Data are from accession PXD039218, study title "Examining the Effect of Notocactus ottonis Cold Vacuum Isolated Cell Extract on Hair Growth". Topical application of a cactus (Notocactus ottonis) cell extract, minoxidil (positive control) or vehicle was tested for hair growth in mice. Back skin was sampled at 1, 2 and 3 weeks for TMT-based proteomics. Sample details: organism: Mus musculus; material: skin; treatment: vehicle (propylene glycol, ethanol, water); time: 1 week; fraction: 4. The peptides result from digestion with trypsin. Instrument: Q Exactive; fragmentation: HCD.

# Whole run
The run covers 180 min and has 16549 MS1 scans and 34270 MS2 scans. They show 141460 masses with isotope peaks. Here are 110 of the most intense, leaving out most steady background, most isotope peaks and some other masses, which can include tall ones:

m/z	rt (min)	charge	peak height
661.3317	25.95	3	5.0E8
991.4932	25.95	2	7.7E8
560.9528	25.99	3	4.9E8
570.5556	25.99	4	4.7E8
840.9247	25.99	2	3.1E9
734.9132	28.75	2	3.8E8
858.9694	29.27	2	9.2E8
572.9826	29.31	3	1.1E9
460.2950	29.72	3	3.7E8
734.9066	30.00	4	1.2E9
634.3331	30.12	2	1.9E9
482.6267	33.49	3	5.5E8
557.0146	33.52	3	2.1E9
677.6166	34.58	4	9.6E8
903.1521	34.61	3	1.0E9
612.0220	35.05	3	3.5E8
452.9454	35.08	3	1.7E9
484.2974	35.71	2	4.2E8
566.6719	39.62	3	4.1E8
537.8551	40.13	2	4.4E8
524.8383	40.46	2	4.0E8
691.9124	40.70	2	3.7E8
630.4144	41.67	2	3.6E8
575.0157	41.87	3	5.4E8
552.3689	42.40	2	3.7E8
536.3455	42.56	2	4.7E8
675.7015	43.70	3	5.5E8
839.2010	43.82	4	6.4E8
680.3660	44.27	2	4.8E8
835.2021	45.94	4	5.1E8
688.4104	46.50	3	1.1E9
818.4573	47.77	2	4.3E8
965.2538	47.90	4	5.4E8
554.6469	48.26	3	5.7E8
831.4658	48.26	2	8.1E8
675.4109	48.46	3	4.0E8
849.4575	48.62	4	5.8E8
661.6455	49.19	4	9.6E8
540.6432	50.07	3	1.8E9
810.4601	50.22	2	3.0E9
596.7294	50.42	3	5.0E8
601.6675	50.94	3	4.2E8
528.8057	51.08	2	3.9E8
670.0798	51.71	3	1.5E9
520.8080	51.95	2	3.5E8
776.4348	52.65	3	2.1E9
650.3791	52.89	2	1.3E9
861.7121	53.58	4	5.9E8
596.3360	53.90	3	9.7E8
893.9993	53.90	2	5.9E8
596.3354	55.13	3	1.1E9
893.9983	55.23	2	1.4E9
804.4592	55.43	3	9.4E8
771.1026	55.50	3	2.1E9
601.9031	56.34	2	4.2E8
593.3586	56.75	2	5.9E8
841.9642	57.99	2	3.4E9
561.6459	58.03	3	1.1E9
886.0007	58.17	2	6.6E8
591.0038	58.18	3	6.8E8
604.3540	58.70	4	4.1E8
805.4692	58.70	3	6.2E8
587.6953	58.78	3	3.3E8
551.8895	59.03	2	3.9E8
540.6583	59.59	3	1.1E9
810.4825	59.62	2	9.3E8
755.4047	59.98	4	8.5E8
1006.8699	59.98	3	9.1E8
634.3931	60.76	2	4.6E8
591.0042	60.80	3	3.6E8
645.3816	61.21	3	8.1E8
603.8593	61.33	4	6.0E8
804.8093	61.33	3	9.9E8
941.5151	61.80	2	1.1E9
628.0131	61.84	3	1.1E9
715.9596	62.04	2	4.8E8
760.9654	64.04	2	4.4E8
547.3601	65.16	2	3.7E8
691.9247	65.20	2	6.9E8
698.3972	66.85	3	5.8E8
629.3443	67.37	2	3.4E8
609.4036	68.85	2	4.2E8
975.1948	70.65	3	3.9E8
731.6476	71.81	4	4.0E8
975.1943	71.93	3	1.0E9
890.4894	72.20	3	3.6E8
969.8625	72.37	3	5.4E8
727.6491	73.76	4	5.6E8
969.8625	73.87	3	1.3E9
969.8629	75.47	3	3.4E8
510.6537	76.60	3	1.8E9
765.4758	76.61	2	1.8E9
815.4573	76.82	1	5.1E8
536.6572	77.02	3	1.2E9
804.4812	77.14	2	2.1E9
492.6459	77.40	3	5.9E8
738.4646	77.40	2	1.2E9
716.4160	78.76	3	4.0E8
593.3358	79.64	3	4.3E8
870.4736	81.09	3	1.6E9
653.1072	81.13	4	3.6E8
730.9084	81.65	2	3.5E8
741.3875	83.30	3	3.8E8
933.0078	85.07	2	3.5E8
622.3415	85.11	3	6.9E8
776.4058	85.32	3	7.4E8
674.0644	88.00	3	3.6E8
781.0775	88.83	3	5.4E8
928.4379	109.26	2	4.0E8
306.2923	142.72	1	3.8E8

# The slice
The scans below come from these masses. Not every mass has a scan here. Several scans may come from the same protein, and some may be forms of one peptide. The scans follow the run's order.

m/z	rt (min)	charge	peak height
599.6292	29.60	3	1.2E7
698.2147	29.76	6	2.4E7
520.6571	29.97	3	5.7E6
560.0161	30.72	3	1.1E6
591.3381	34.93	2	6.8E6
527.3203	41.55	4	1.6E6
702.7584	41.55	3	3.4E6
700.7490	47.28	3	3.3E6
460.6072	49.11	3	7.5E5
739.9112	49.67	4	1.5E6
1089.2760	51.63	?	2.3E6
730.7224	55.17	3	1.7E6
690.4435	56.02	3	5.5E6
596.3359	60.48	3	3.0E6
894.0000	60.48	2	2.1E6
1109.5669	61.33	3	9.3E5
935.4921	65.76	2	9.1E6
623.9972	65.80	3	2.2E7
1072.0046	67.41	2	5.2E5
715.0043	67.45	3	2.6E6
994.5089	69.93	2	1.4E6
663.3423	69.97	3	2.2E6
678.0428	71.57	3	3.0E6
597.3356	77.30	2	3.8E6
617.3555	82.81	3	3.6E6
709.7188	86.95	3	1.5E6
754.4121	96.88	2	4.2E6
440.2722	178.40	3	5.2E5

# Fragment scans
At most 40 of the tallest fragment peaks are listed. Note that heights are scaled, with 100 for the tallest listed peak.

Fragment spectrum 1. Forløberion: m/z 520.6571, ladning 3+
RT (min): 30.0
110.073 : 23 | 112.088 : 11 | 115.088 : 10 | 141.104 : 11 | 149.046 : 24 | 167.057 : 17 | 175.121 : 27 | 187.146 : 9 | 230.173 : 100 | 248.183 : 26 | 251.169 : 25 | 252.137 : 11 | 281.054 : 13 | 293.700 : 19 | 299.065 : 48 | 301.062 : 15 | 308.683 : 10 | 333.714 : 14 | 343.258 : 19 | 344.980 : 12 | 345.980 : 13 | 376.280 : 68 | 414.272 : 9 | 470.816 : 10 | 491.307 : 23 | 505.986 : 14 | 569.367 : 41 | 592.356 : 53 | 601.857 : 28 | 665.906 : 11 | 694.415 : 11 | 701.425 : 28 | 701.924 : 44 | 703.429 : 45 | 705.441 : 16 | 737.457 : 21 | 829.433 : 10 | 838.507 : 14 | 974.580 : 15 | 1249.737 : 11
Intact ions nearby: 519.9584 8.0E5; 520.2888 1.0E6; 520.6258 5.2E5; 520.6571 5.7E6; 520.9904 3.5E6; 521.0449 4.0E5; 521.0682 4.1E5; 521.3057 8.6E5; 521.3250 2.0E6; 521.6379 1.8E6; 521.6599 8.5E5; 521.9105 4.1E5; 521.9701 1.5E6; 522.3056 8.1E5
Fragment matches:
376.280  y1
491.307  y2
592.356  y3
705.441  y4
974.580  y7
343.258  b1
293.700  b3²⁺
569.367  b3-NH3
333.714  b4-NH3²⁺
737.457  b5-NH3
838.507  b6-NH3
112.088  Imm-R-NH3
230.173  tag ion
Top hit: [+229.1629]-LSRPATITDK[+229.1629]
Assignment confidence: 0.90
Protein: Plasminogen (Plg, P20918, Mus musculus)

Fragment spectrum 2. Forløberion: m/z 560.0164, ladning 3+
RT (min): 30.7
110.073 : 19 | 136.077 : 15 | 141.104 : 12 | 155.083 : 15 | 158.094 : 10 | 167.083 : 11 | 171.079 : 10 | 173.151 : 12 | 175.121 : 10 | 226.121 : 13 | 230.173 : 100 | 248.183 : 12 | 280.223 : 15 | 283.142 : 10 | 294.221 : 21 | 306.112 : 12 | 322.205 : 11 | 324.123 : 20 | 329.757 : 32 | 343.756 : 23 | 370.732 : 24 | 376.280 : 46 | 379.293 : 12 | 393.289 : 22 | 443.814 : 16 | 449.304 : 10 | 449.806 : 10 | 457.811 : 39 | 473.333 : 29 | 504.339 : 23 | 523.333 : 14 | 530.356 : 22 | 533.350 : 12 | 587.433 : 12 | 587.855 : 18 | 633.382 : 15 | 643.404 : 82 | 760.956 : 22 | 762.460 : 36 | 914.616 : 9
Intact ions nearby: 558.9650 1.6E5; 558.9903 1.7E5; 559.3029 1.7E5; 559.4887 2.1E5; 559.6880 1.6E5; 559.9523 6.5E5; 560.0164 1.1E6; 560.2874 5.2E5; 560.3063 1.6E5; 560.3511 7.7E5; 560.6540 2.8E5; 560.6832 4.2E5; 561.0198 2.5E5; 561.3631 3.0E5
Fragment matches:
376.280  y1
504.339  y2
633.382  y3
587.433  b1
294.221  b1²⁺
343.756  b2²⁺
393.289  b3²⁺
914.616  b4
457.811  b4²⁺
523.333  b5²⁺
587.855  b6²⁺
230.173  tag ion
Top hit: [+229.1629]-K[+229.1629]VVEMEQK[+229.1629]
Assignment confidence: 0.99
Protein: Nebulin (Neb, A0A571BF58, Mus musculus)

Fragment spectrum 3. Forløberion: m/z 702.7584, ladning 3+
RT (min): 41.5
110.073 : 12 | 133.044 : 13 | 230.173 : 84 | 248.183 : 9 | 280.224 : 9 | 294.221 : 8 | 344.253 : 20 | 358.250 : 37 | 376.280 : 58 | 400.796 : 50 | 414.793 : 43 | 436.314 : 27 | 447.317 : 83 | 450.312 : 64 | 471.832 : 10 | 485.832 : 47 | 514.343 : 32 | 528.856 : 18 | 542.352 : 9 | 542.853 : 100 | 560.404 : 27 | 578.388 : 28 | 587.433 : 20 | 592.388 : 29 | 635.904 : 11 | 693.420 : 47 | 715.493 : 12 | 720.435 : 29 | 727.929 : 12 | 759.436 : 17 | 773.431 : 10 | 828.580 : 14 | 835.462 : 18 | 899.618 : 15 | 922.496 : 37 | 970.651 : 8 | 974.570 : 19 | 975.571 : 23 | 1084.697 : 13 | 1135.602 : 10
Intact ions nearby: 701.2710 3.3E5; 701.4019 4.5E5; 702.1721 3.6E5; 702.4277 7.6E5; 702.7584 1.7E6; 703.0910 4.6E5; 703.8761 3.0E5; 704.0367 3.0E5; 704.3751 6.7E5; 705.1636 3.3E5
Fragment matches:
376.280  y1
447.317  y2
560.404  y3
720.435  y4
835.462  y5
922.496  y6
1135.602  y9
587.433  b1
294.221  b1²⁺
715.493  b2
358.250  b2²⁺
828.580  b3
414.793  b3²⁺
899.618  b4
450.312  b4²⁺
970.651  b5
485.832  b5²⁺
514.343  b6²⁺
1084.697  b7
542.853  b7²⁺
592.388  b8²⁺
635.904  b9²⁺
693.420  b10²⁺
773.431  b11²⁺
133.044  Imm-C(cam)
230.173  tag ion
Top hit: [+229.1629]-K[+229.1629]QLAAGGVSDC[+57.0215]LAK[+229.1629] isolated at M+1
Assignment confidence: 0.99
Protein: Plasminogen (Plg, P20918, Mus musculus)

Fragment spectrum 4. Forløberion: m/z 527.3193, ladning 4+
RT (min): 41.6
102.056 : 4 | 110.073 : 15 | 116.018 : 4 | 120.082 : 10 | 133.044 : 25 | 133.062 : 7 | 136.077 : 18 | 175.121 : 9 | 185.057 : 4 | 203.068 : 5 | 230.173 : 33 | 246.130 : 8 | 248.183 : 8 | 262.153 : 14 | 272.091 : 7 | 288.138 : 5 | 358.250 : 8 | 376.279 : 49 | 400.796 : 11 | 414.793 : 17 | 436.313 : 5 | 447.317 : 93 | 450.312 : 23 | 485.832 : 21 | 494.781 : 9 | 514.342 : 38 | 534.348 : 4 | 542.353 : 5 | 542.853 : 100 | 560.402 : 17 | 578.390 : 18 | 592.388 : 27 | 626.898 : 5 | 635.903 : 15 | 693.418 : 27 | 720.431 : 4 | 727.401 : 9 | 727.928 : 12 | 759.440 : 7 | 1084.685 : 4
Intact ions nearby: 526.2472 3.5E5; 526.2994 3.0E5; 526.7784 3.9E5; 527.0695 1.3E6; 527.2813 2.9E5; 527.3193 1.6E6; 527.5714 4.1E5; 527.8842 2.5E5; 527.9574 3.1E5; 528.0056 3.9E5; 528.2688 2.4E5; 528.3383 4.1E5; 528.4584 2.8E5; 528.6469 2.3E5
Fragment matches:
376.279  y1
447.317  y2
560.402  y3
720.431  y4
358.250  b2²⁺
414.793  b3²⁺
450.312  b4²⁺
485.832  b5²⁺
514.342  b6²⁺
542.853  b7²⁺
592.388  b8²⁺
635.903  b9²⁺
693.418  b10²⁺
626.898  b9-H2O²⁺
185.057  int SD-H2O
203.068  int SD
133.044  Imm-C(cam)
230.173  tag ion
Top hit: [+229.1629]-K[+229.1629]QLAAGGVSDC[+57.0215]LAK[+229.1629] isolated at M+1
Assignment confidence: 0.99
Protein: Plasminogen (Plg, P20918, Mus musculus)

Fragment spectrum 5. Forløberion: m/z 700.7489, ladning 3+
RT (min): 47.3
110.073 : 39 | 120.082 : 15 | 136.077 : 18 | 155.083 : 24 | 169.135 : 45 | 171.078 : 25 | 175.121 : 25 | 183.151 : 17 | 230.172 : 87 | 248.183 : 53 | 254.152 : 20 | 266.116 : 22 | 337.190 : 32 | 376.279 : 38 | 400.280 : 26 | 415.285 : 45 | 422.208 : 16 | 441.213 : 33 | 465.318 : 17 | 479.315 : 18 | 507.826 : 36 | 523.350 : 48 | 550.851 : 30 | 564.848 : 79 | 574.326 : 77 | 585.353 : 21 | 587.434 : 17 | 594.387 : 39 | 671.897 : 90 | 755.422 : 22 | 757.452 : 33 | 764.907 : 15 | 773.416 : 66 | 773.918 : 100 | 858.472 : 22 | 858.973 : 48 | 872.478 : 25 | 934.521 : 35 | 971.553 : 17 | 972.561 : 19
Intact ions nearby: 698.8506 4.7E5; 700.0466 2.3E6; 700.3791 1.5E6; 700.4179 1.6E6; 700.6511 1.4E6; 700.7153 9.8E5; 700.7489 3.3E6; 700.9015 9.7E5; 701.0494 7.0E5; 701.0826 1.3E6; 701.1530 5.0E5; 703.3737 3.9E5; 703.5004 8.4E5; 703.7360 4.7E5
Fragment matches:
376.279  y1
523.350  y2
594.387  y3
757.452  y4
872.478  y5
971.553  y6
587.434  b1
415.285  b3²⁺
479.315  b4²⁺
507.826  b5²⁺
564.848  b6²⁺
671.897  b8²⁺
120.082  Imm-F
136.077  Imm-Y
230.172  tag ion
972.561  y6+i
Top hit: [+229.1629]-K[+229.1629]IEQGNVDYAFK[+229.1629] isolated at M+1
Assignment confidence: 0.99
Protein: Aldehyde oxidase 4 (Aox4, Q3TYQ9, Mus musculus)

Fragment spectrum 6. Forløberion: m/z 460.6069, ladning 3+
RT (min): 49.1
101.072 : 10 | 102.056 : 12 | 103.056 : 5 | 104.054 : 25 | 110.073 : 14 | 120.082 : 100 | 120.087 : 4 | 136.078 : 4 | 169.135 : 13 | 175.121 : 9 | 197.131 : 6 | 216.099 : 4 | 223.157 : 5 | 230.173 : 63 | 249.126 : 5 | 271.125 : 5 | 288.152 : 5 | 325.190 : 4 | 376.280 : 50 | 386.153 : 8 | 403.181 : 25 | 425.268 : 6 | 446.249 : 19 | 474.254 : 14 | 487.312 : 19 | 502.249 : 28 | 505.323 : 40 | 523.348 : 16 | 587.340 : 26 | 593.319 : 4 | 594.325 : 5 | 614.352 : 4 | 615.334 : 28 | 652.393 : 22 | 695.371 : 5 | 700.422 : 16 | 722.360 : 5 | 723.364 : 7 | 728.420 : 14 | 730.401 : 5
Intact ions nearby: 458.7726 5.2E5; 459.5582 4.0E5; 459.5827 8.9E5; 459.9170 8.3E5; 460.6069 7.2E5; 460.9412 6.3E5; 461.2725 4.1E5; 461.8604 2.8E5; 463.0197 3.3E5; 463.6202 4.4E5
Fragment matches:
376.280  y1
505.323  y2
652.393  y3
288.152  b2
403.181  b3
502.249  b4
615.334  b5
728.420  b6
487.312  y2-H2O
271.125  b2-NH3
386.153  b3-NH3
474.254  a4
587.340  a5
700.422  a6
102.056  Imm-E
104.054  Imm-M
120.082  Imm-F
230.173  tag ion
Top hit: MRDVILFEK[+229.1629]
Assignment confidence: 0.99
Protein: Plasminogen (Plg, P20918, Mus musculus)

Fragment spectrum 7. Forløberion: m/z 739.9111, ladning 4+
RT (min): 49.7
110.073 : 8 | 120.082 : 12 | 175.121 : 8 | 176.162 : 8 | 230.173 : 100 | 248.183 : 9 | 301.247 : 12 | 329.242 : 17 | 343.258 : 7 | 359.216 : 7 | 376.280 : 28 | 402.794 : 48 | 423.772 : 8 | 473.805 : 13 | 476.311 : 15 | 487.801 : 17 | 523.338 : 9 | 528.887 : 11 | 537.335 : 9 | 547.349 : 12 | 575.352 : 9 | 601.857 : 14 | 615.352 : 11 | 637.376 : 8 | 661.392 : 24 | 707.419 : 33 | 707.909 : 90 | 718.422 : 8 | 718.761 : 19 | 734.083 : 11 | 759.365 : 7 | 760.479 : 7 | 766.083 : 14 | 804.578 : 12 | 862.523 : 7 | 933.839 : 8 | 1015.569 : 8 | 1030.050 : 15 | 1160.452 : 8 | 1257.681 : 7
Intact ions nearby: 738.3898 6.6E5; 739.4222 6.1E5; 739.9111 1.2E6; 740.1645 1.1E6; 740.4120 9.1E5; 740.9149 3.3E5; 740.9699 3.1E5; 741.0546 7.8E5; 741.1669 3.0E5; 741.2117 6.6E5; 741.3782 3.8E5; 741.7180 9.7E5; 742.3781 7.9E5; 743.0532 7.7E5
Fragment matches:
376.280  y1
804.578  y3
402.794  y3²⁺
760.479  y8²⁺
862.523  y10²⁺
575.352  y10³⁺
766.083  y15³⁺
329.242  b1
476.311  b2
547.349  b3
661.392  b4
301.247  a1
120.082  Imm-F
230.173  tag ion
Top hit: [+229.1629]-VFANPEDC[+57.0215]AGFGK[+229.1629]GEN[+0.9840]AK[+229.1629]K[+229.1629]
Assignment confidence: 0.90
Protein: Microsomal glutathione S-transferase 1 (Mgst1, Q91VS7, Mus musculus)

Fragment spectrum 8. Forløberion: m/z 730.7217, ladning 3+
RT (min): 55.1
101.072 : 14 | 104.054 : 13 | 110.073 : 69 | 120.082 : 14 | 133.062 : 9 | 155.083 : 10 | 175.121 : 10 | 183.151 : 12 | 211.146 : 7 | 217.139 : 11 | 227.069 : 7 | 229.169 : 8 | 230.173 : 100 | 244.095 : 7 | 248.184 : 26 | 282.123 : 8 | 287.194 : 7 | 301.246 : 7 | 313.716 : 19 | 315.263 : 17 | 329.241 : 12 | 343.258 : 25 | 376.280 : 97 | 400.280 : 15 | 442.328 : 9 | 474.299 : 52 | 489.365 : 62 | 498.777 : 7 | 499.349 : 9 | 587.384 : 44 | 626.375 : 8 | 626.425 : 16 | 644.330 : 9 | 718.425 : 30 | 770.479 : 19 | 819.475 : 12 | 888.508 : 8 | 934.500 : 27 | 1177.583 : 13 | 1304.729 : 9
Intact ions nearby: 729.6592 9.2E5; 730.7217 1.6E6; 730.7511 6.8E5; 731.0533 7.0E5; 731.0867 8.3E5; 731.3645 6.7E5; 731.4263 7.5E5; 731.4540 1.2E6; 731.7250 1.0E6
Fragment matches:
376.280  y1
489.365  y2
626.425  y3
313.716  y3²⁺
770.479  y5
343.258  b1
474.299  b2
587.384  b3
718.425  b4
819.475  b5
934.500  b6
1177.583  b8
498.777  y7-NH3²⁺
315.263  a1
244.095  int DQ
282.123  int GSH
101.072  Imm-Q
104.054  Imm-M
110.073  Imm-H
230.173  tag ion
Top hit: [+229.1629]-IMIMTDQDQDGSHIK[+229.1629]
Assignment confidence: 0.99
Protein: DNA topoisomerase 2-beta (Top2b, Q64511, Mus musculus) (or a close relative)

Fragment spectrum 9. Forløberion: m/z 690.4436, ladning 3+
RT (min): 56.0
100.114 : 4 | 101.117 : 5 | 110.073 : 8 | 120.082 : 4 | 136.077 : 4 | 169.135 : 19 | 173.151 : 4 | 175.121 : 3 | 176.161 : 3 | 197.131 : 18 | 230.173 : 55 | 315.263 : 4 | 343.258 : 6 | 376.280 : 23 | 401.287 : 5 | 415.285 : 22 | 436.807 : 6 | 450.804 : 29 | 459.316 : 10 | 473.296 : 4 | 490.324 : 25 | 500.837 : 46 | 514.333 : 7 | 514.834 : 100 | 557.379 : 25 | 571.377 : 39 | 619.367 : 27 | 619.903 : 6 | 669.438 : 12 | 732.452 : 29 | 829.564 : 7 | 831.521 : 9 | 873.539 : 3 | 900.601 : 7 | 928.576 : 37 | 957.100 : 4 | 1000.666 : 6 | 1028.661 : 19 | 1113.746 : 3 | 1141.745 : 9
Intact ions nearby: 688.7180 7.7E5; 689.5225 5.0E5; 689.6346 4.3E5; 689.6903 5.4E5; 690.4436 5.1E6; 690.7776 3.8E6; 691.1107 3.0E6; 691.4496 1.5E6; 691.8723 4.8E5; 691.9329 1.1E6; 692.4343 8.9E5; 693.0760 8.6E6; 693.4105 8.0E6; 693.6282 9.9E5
Fragment matches:
376.280  y1
490.324  y2
619.367  y3
732.452  y4
831.521  y5
928.576  y6
343.258  b1
829.564  b3
415.285  b3²⁺
900.601  b4
450.804  b4²⁺
1028.661  b5
514.834  b5²⁺
1141.745  b6
571.377  b6²⁺
619.903  b7²⁺
669.438  b8²⁺
473.296  y2-NH3
315.263  a1
1000.666  a5
1113.746  a6
169.135  int PV-CO
197.131  int PV
230.173  tag ion
Top hit: [+229.1629]-LK[+229.1629]EAQLPVIENK[+229.1629]
Assignment confidence: 0.99
Protein: Plasminogen (Plg, P20918, Mus musculus)

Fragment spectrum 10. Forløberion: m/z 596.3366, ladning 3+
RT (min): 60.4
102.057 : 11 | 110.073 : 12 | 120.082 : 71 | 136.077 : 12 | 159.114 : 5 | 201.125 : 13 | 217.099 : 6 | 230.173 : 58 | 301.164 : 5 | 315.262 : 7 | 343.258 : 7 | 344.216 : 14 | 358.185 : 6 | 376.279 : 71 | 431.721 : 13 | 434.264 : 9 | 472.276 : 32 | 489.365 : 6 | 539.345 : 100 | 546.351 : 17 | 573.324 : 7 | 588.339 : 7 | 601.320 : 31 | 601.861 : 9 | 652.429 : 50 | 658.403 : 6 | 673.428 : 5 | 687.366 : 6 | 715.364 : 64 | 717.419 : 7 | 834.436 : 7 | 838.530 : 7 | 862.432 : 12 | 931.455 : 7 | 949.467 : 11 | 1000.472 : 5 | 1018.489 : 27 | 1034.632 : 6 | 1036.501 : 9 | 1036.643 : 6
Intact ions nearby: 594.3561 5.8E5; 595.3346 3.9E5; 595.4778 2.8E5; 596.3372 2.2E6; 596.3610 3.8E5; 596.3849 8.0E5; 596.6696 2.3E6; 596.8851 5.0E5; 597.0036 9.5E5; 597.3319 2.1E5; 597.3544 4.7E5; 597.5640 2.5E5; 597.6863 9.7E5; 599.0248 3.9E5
Fragment matches:
376.279  y1
539.345  y2
652.429  y3
838.530  y5
344.216  b1
472.276  b2
601.320  b3
715.364  b4
862.432  b5
949.467  b6
1036.501  b7
931.455  b6-H2O
1018.489  b7-H2O
573.324  a3
687.366  a4
834.436  a5
102.057  Imm-E
120.082  Imm-F
136.077  Imm-Y
230.173  tag ion
Top hit: [+229.1629]-NQENFSSVLYK[+229.1629]
Assignment confidence: 0.99
Protein: Nebulin (Neb, A0A571BF58, Mus musculus)

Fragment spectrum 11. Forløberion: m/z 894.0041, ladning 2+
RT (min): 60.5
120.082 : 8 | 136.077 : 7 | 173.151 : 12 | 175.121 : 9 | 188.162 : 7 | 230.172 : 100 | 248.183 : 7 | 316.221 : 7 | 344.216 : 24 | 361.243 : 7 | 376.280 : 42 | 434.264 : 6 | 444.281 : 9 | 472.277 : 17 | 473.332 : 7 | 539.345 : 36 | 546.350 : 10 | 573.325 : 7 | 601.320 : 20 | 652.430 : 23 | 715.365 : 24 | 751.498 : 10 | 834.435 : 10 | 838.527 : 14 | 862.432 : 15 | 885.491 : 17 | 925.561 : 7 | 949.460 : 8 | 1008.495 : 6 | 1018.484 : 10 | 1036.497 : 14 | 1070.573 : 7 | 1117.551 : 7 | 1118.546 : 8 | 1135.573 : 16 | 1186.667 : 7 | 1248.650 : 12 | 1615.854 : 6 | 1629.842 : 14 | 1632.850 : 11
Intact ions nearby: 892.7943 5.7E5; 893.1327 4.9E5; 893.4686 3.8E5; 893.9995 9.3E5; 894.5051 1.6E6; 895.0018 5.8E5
Same neutral mass as scan 10, at another charge and at about the same time. Recurring here: scan 10's b4, b5, b6, b7, y1, y2, y3 and y5.
Fragment matches:
376.280  y1
539.345  y2
652.430  y3
751.498  y4
838.527  y5
925.561  y6
1186.667  y8
344.216  b1
472.277  b2
601.320  b3
715.365  b4
862.432  b5
949.460  b6
1036.497  b7
1135.573  b8
1248.650  b9
1018.484  b7-H2O
1117.551  b8-H2O
1118.546  b8-NH3
316.221  a1
444.281  a2
573.325  a3
834.435  a5
885.491  parent-NH3²⁺
120.082  Imm-F
136.077  Imm-Y
230.172  tag ion
Top hit: [+229.1629]-NQENFSSVLYK[+229.1629]
Assignment confidence: 0.99
Protein: Nebulin (Neb, A0A571BF58, Mus musculus)

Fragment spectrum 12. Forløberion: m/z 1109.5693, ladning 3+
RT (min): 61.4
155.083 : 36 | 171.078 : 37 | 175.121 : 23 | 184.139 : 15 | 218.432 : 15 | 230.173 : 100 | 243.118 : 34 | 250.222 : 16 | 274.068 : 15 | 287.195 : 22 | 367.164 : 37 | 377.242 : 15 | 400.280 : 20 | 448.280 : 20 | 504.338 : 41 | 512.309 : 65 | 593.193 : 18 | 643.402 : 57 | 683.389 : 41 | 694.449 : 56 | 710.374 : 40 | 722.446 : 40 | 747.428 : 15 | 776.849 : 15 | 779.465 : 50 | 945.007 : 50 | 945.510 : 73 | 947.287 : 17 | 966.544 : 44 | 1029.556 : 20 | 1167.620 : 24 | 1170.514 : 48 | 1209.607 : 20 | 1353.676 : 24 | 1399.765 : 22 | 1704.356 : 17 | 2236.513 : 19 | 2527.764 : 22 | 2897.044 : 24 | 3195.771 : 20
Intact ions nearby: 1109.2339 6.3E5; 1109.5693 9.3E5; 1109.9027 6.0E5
Fragment matches:
504.338  y2
747.428  y5
945.007  y14²⁺
377.242  b1
448.280  b2
710.374  b4
1170.514  b8
945.510  y7-H2O
230.173  tag ion
Top hit: [+229.1629]-FAFDAC[+57.0215]NDVPAPPK[+229.1629]ESSASEGADQK[+229.1629] isolated at M+1
Assignment confidence: 0.90
Protein: Scaffold attachment factor B1 (Safb, D3YXK2, Mus musculus) (or a close relative)

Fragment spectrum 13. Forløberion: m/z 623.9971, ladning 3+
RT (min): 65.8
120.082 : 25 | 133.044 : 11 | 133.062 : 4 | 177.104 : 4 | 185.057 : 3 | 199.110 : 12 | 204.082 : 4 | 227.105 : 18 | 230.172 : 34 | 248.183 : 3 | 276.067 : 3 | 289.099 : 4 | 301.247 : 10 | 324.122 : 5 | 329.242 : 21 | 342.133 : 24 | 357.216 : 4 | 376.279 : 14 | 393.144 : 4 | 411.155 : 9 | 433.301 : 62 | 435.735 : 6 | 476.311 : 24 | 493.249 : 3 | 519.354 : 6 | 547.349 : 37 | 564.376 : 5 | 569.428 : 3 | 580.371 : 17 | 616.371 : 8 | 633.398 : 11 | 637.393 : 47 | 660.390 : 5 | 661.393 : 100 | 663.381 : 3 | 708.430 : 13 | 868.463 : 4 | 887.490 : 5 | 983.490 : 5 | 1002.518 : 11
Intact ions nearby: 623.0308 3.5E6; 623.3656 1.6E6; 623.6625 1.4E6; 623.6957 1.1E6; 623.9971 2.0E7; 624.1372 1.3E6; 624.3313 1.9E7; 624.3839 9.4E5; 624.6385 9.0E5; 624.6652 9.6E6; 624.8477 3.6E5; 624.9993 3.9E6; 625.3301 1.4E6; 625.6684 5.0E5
Relative to scan 7, this peptide measures about 1086.65 Da lighter. The peaks in common include that scan's b1, b2, b3, b4 and y1.
Fragment matches:
376.279  y1
433.301  y2
580.371  y3
637.393  y4
708.430  y5
868.463  y6
983.490  y7
329.242  b1
476.311  b2
547.349  b3
661.393  b4
887.490  b6
1002.518  b7
301.247  a1
519.354  a3
633.398  a4
199.110  int PE-CO
227.105  int PE
276.067  int DC[+57.0215]
289.099  int C[+57.0215]AG
324.122  int PED-H2O
342.133  int PED
120.082  Imm-F
133.044  Imm-C(cam)
230.172  tag ion
Top hit: [+229.1629]-VFANPEDC[+57.0215]AGFGK[+229.1629]
Assignment confidence: 0.99
Protein: Microsomal glutathione S-transferase 1 (Mgst1, Q91VS7, Mus musculus)

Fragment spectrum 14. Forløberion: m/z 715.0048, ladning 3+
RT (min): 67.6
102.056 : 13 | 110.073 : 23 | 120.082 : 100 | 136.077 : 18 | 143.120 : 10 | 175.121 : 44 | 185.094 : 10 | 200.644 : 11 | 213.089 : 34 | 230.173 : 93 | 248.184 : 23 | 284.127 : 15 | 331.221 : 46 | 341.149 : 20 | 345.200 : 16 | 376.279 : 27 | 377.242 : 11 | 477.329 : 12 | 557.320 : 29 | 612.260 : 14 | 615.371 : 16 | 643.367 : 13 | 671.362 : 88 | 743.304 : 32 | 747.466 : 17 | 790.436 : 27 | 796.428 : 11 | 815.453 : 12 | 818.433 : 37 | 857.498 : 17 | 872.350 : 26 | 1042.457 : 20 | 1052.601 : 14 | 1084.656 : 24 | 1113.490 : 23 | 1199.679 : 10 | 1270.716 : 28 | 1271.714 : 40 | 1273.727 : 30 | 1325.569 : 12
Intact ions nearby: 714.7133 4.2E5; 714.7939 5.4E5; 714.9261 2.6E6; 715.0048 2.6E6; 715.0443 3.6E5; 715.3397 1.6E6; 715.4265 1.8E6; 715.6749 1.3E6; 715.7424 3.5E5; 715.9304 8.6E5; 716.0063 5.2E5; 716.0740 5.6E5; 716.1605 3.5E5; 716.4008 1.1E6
Fragment matches:
175.121  y1
612.260  y4
743.304  y5
872.350  y6
1042.457  y8
1113.490  y9
1325.569  y11
331.221  b1
557.320  b3
671.362  b4
818.433  b5
643.367  a4
790.436  a5
185.094  int PD-CO
213.089  int PD
284.127  int PDA
341.149  int PEN
102.056  Imm-E
120.082  Imm-F
136.077  Imm-Y
230.173  tag ion
Top hit: [+229.1629]-TPENFPDAGLEMNYC[+57.0215]R
Assignment confidence: 0.99
Protein: Plasminogen (Plg, P20918, Mus musculus)

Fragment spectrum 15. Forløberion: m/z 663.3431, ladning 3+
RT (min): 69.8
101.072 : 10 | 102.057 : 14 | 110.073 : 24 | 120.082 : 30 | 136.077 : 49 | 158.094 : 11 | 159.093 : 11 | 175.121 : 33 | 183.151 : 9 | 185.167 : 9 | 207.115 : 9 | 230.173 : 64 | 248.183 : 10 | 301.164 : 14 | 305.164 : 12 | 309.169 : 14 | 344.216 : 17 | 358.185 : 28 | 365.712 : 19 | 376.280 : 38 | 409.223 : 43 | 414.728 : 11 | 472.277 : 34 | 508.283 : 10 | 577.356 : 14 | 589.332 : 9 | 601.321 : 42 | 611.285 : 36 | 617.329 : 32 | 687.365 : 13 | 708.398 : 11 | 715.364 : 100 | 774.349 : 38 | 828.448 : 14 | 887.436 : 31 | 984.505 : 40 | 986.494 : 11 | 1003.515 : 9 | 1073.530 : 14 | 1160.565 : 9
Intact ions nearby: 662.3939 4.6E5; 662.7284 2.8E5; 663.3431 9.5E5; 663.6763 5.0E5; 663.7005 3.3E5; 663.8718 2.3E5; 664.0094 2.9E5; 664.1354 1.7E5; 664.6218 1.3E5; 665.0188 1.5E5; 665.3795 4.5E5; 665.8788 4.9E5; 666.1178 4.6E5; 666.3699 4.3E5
Fragment matches:
175.121  y1
409.223  y3
611.285  y5
774.349  y6
887.436  y7
1073.530  y9
1160.565  y10
344.216  b1
472.277  b2
601.321  b3
715.364  b4
828.448  b5
158.094  y1-NH3
305.164  y2-NH3
984.505  b7-H2O
687.365  a4
101.072  Imm-Q
102.057  Imm-E
120.082  Imm-F
136.077  Imm-Y
230.173  tag ion
Top hit: [+229.1629]-NQENISSVLYSDSFR
Assignment confidence: 0.99
Protein: Nebulin (Neb, A0A571BF58, Mus musculus)

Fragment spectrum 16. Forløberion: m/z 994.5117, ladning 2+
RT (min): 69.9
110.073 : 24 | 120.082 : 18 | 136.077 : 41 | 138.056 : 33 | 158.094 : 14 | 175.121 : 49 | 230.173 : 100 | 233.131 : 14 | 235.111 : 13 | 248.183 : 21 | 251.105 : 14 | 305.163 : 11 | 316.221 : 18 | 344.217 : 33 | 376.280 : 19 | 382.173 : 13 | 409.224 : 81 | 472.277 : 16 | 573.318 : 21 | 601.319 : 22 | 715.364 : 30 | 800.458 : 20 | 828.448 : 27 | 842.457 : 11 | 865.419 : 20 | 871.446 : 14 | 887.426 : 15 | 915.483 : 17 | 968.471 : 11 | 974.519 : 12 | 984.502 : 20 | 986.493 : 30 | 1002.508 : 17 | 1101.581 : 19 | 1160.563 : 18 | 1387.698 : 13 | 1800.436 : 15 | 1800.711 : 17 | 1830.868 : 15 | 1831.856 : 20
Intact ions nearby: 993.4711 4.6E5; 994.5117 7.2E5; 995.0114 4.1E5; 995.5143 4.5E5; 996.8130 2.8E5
The same neutral mass as scan 15, at another charge and at about the same time. Recurring here: that scan's b2, b3, b4, b5, y1, y3, y7 and y10.
Fragment matches:
175.121  y1
409.224  y3
887.426  y7
986.493  y8
1160.563  y10
1387.698  y12
344.217  b1
472.277  b2
601.319  b3
715.364  b4
828.448  b5
915.483  b6
1002.508  b7
1101.581  b8
158.094  y1-NH3
305.163  y2-NH3
984.502  b7-H2O
316.221  a1
573.318  a3
800.458  a5
974.519  a7
235.111  int SF
251.105  int YS
120.082  Imm-F
136.077  Imm-Y
230.173  tag ion
Top hit: [+229.1629]-NQENISSVLYSDSFR
Assignment confidence: 0.99
Protein: Nebulin (Neb, A0A571BF58, Mus musculus)

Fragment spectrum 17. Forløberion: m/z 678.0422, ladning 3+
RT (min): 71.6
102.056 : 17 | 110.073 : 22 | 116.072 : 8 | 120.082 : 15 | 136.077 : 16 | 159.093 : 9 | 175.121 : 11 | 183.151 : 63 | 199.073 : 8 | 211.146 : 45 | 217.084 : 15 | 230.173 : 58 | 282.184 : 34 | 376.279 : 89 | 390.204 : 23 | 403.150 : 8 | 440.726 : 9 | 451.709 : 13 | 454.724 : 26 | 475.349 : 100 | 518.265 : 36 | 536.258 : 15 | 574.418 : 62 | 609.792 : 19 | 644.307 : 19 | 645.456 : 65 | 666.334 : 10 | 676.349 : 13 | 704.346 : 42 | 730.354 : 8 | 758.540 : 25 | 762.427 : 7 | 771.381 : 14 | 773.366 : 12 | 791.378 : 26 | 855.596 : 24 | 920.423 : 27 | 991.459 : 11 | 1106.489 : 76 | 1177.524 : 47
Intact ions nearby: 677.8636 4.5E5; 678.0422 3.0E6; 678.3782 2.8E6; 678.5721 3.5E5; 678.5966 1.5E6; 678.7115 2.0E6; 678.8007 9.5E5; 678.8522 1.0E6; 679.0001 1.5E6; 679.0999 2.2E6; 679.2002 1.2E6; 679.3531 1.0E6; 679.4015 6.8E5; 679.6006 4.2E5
Fragment matches:
376.279  y1
475.349  y2
574.418  y3
645.456  y4
758.540  y5
855.596  y6
390.204  b1
518.265  b2
704.346  b3
791.378  b4
920.423  b5
991.459  b6
1106.489  b7
1177.524  b8
773.366  b4-H2O
676.349  a3
183.151  int PL-CO
199.073  int SE-H2O
211.146  int PL
217.084  int SE
282.184  int APL
403.150  int SEAD
102.056  Imm-E
159.093  Imm-W
230.173  tag ion
Top hit: [+229.1629]-C[+57.0215]QWSEADAPLAVVK[+229.1629]
Assignment confidence: 0.99
Protein: Scaffold attachment factor B1 (Safb, D3YXK2, Mus musculus) (or a close relative)

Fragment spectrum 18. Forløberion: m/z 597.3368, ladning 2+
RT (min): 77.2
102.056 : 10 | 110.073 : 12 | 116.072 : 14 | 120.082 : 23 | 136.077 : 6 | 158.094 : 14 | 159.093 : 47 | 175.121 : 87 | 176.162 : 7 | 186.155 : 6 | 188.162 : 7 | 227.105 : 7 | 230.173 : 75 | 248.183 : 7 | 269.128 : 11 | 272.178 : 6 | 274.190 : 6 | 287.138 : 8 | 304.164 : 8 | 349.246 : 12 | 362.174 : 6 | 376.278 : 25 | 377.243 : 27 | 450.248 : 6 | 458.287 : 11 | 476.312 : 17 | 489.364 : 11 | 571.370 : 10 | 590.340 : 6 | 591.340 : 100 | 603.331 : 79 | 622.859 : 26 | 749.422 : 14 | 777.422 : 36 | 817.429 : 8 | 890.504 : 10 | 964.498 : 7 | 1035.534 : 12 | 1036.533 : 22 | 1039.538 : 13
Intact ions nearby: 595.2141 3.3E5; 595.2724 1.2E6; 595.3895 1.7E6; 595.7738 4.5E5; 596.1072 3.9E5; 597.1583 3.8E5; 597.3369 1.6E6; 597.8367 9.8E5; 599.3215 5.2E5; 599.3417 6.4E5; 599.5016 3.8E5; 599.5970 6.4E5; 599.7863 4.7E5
Fragment matches:
175.121  y1
304.164  y2
603.331  y4
817.429  y6
377.243  b1
476.312  b2
591.340  b3
777.422  b4
890.504  b5
158.094  y1-NH3
287.138  y2-NH3
349.246  a1
749.422  a4
102.056  Imm-E
120.082  Imm-F
159.093  Imm-W
230.173  tag ion
Top hit: [+229.1629]-FVDWIER
Assignment confidence: 0.99
Protein: Plasminogen (Plg, P20918, Mus musculus)

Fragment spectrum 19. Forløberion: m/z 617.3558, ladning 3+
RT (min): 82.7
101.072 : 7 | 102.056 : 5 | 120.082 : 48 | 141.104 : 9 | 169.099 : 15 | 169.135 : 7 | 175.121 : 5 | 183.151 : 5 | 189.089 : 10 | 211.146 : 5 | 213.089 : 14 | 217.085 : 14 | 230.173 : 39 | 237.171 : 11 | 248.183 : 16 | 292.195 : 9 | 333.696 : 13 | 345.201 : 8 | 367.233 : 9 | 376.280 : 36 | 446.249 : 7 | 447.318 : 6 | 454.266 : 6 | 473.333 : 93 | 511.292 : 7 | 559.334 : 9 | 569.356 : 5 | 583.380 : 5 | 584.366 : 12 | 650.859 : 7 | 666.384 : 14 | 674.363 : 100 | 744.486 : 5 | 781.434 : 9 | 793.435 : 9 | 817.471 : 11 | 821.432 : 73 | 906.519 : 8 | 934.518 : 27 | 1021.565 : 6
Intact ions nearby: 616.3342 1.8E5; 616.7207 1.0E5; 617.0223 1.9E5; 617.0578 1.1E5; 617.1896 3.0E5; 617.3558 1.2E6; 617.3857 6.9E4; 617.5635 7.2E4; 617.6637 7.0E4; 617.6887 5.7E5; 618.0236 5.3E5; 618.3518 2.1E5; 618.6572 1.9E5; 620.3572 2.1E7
Fragment matches:
376.280  y1
473.333  y2
237.171  y2²⁺
817.471  y5
345.201  b1
446.249  b2
559.334  b3
674.363  b4
821.432  b5
934.518  b6
583.380  y3-H2O
584.366  y3-NH3
793.435  a5
906.519  a6
189.089  int SE-CO
217.085  int SE
101.072  Imm-Q
102.056  Imm-E
120.082  Imm-F
230.173  tag ion
Top hit: [+229.1629]-DTLDFLVSEQPK[+229.1629]
Assignment confidence: 0.99
Protein: Aldehyde oxidase 4 (Aox4, Q3TYQ9, Mus musculus)

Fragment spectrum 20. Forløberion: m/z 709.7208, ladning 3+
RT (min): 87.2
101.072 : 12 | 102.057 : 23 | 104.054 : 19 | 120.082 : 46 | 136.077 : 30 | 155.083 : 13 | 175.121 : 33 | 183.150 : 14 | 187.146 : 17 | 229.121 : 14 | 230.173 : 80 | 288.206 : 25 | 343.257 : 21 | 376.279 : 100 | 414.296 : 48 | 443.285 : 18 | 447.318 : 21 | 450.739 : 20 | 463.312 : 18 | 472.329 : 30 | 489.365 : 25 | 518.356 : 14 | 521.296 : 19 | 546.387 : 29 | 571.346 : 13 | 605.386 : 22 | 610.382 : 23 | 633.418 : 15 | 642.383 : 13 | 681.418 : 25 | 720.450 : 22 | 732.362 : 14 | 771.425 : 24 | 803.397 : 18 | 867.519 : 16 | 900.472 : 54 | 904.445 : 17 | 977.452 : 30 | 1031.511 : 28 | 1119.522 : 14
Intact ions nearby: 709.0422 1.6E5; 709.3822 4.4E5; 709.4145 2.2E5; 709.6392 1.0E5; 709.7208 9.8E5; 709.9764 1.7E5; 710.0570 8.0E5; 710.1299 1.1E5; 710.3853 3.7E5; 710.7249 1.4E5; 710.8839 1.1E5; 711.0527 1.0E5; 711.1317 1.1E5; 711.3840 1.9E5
Fragment matches:
376.279  y1
463.312  y2
610.382  y3
681.418  y4
521.296  b3
977.452  b7
1119.522  b9
102.057  Imm-E
120.082  Imm-F
136.077  Imm-Y
230.173  tag ion
Top hit: [+229.1629]-YAGPEDDAAITLAFSK[+229.1629]
Assignment confidence: 0.90
Protein: DNA topoisomerase 2-beta (Top2b, Q64511, Mus musculus)
Further peaks fit a co-eluting peptide: [+229.1629]-NVQAEEMVEFSSGLK[+229.1629], 3+, precursor 709.38. Ions: b2 443.285, y2 489.365, y3 546.387, b3 571.346, y4 633.418, b4 642.383, y5 720.450, b5 771.425, y6 867.519, b6 900.472, b7 1031.511

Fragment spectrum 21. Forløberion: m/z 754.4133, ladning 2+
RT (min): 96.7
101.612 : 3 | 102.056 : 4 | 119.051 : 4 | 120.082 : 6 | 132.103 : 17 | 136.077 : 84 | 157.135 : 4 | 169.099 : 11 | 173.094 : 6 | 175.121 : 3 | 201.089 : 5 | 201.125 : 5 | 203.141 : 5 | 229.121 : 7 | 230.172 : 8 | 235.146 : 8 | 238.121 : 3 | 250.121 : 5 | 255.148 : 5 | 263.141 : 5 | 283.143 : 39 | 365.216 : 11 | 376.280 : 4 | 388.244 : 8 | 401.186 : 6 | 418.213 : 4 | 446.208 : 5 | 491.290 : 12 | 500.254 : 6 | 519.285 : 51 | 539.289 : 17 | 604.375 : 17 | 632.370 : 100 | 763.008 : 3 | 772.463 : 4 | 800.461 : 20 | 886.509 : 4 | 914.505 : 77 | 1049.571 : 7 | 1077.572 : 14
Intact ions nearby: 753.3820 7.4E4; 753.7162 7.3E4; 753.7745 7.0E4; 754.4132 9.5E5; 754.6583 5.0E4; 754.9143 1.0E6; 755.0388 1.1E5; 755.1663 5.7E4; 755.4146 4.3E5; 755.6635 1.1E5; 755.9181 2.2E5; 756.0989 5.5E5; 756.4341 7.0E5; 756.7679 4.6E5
Fragment matches:
132.103  y1
203.141  y2
388.244  b2
519.285  b3
632.370  b4
800.461  b6
914.505  b7
1077.572  b8
491.290  a3
604.375  a4
772.463  a6
886.509  a7
1049.571  a8
169.099  int PA
173.094  int EA-CO
201.089  int EA
201.125  int VE-CO
229.121  int VE
235.146  int YV-CO
263.141  int YV
283.143  int PAN
446.208  int PANY
102.056  Imm-E
136.077  Imm-Y
230.172  tag ion
Top hit: [+229.1629]-TGMLPANYVEAI
Assignment confidence: 0.99
Protein: Nebulin (Neb, A0A571BF58, Mus musculus)

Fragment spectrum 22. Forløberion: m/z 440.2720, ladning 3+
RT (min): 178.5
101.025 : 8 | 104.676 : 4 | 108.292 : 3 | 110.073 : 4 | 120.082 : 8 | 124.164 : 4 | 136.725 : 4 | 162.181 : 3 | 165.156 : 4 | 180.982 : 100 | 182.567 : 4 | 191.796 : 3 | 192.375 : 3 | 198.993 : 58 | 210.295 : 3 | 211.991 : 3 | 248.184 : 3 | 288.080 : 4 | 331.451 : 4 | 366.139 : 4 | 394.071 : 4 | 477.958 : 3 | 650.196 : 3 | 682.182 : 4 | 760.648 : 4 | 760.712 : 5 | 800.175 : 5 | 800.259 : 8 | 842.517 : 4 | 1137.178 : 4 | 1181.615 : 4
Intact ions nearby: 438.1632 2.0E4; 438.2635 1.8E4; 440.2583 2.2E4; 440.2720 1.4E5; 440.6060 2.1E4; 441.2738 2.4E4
Fragment matches: none
Top hit: no peptide assigned

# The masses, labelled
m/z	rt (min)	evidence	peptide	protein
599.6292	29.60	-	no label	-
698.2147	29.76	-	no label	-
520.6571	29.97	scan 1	[+229.1629]-LSRPATITDK[+229.1629]	Plg
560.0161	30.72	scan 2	[+229.1629]-K[+229.1629]VVEMEQK[+229.1629]	Neb
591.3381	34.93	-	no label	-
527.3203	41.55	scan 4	[+229.1629]-K[+229.1629]QLAAGGVSDC[+57.0215]LAK[+229.1629] isolated at M+1	Plg
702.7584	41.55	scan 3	[+229.1629]-K[+229.1629]QLAAGGVSDC[+57.0215]LAK[+229.1629] isolated at M+1	Plg
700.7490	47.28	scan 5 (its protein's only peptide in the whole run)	[+229.1629]-K[+229.1629]IEQGNVDYAFK[+229.1629] isolated at M+1	Aox4 (rests on one peptide)
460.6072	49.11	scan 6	MRDVILFEK[+229.1629]	Plg
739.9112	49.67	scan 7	[+229.1629]-VFANPEDC[+57.0215]AGFGK[+229.1629]GEN[+0.9840]AK[+229.1629]K[+229.1629]	Mgst1
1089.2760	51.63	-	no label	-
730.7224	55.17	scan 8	[+229.1629]-IMIMTDQDQDGSHIK[+229.1629]	Top2b (or a close relative)
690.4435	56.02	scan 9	[+229.1629]-LK[+229.1629]EAQLPVIENK[+229.1629]	Plg
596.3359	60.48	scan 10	[+229.1629]-NQENFSSVLYK[+229.1629]	Neb
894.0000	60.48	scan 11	[+229.1629]-NQENFSSVLYK[+229.1629]	Neb
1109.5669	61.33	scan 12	[+229.1629]-FAFDAC[+57.0215]NDVPAPPK[+229.1629]ESSASEGADQK[+229.1629] isolated at M+1	Safb (or a close relative)
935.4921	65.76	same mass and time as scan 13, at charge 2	[+229.1629]-VFANPEDC[+57.0215]AGFGK[+229.1629]	Mgst1
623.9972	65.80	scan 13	[+229.1629]-VFANPEDC[+57.0215]AGFGK[+229.1629]	Mgst1
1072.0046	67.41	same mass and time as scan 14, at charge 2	[+229.1629]-TPENFPDAGLEMNYC[+57.0215]R	Plg
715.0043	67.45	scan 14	[+229.1629]-TPENFPDAGLEMNYC[+57.0215]R	Plg
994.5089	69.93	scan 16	[+229.1629]-NQENISSVLYSDSFR	Neb
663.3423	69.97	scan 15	[+229.1629]-NQENISSVLYSDSFR	Neb
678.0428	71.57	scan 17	[+229.1629]-C[+57.0215]QWSEADAPLAVVK[+229.1629]	Safb (or a close relative)
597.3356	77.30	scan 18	[+229.1629]-FVDWIER	Plg
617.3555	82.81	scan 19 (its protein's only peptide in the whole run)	[+229.1629]-DTLDFLVSEQPK[+229.1629]	Aox4 (rests on one peptide)
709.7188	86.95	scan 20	[+229.1629]-YAGPEDDAAITLAFSK[+229.1629]	Top2b
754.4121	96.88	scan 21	[+229.1629]-TGMLPANYVEAI	Neb
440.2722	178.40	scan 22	no label	-

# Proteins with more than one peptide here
- Scans 1, 3, 4, 6, 9, 14 and 18: 6 peptides of Plasminogen (Plg, P20918, Mus musculus). These scans cover residues 39-52, 88-96, 412-427, 673-682, 718-729 and 801-807 of its 812 residues.
- Scans 2, 10, 11, 15, 16 and 21: 4 peptides of Nebulin (Neb, A0A571BF58, Mus musculus). These scans cover residues 6997-7007, 7245-7259, 7331-7338 and 7512-7523 of its 7523 residues.
- Scans 5 and 19: 2 peptides of Aldehyde oxidase 4 (Aox4, Q3TYQ9, Mus musculus). These scans cover residues 318-329 and 720-731 of its 1336 residues.
- Scans 7 and 13: 2 peptides of Microsomal glutathione S-transferase 1 (Mgst1, Q91VS7, Mus musculus). These scans cover residues 43-61 of its 155 residues.
- Scans 8 and 20: 2 peptides of DNA topoisomerase 2-beta (Top2b, Q64511, Mus musculus). These scans cover residues 545-559 and 649-664 of its 1612 residues. 1 of the peptides could also come from a close relative.
- Scans 12 and 17: 2 peptides of Scaffold attachment factor B1 (Safb, D3YXK2, Mus musculus). These scans cover residues 303-316 and 379-403 of its 937 residues. Each could also come from a close relative.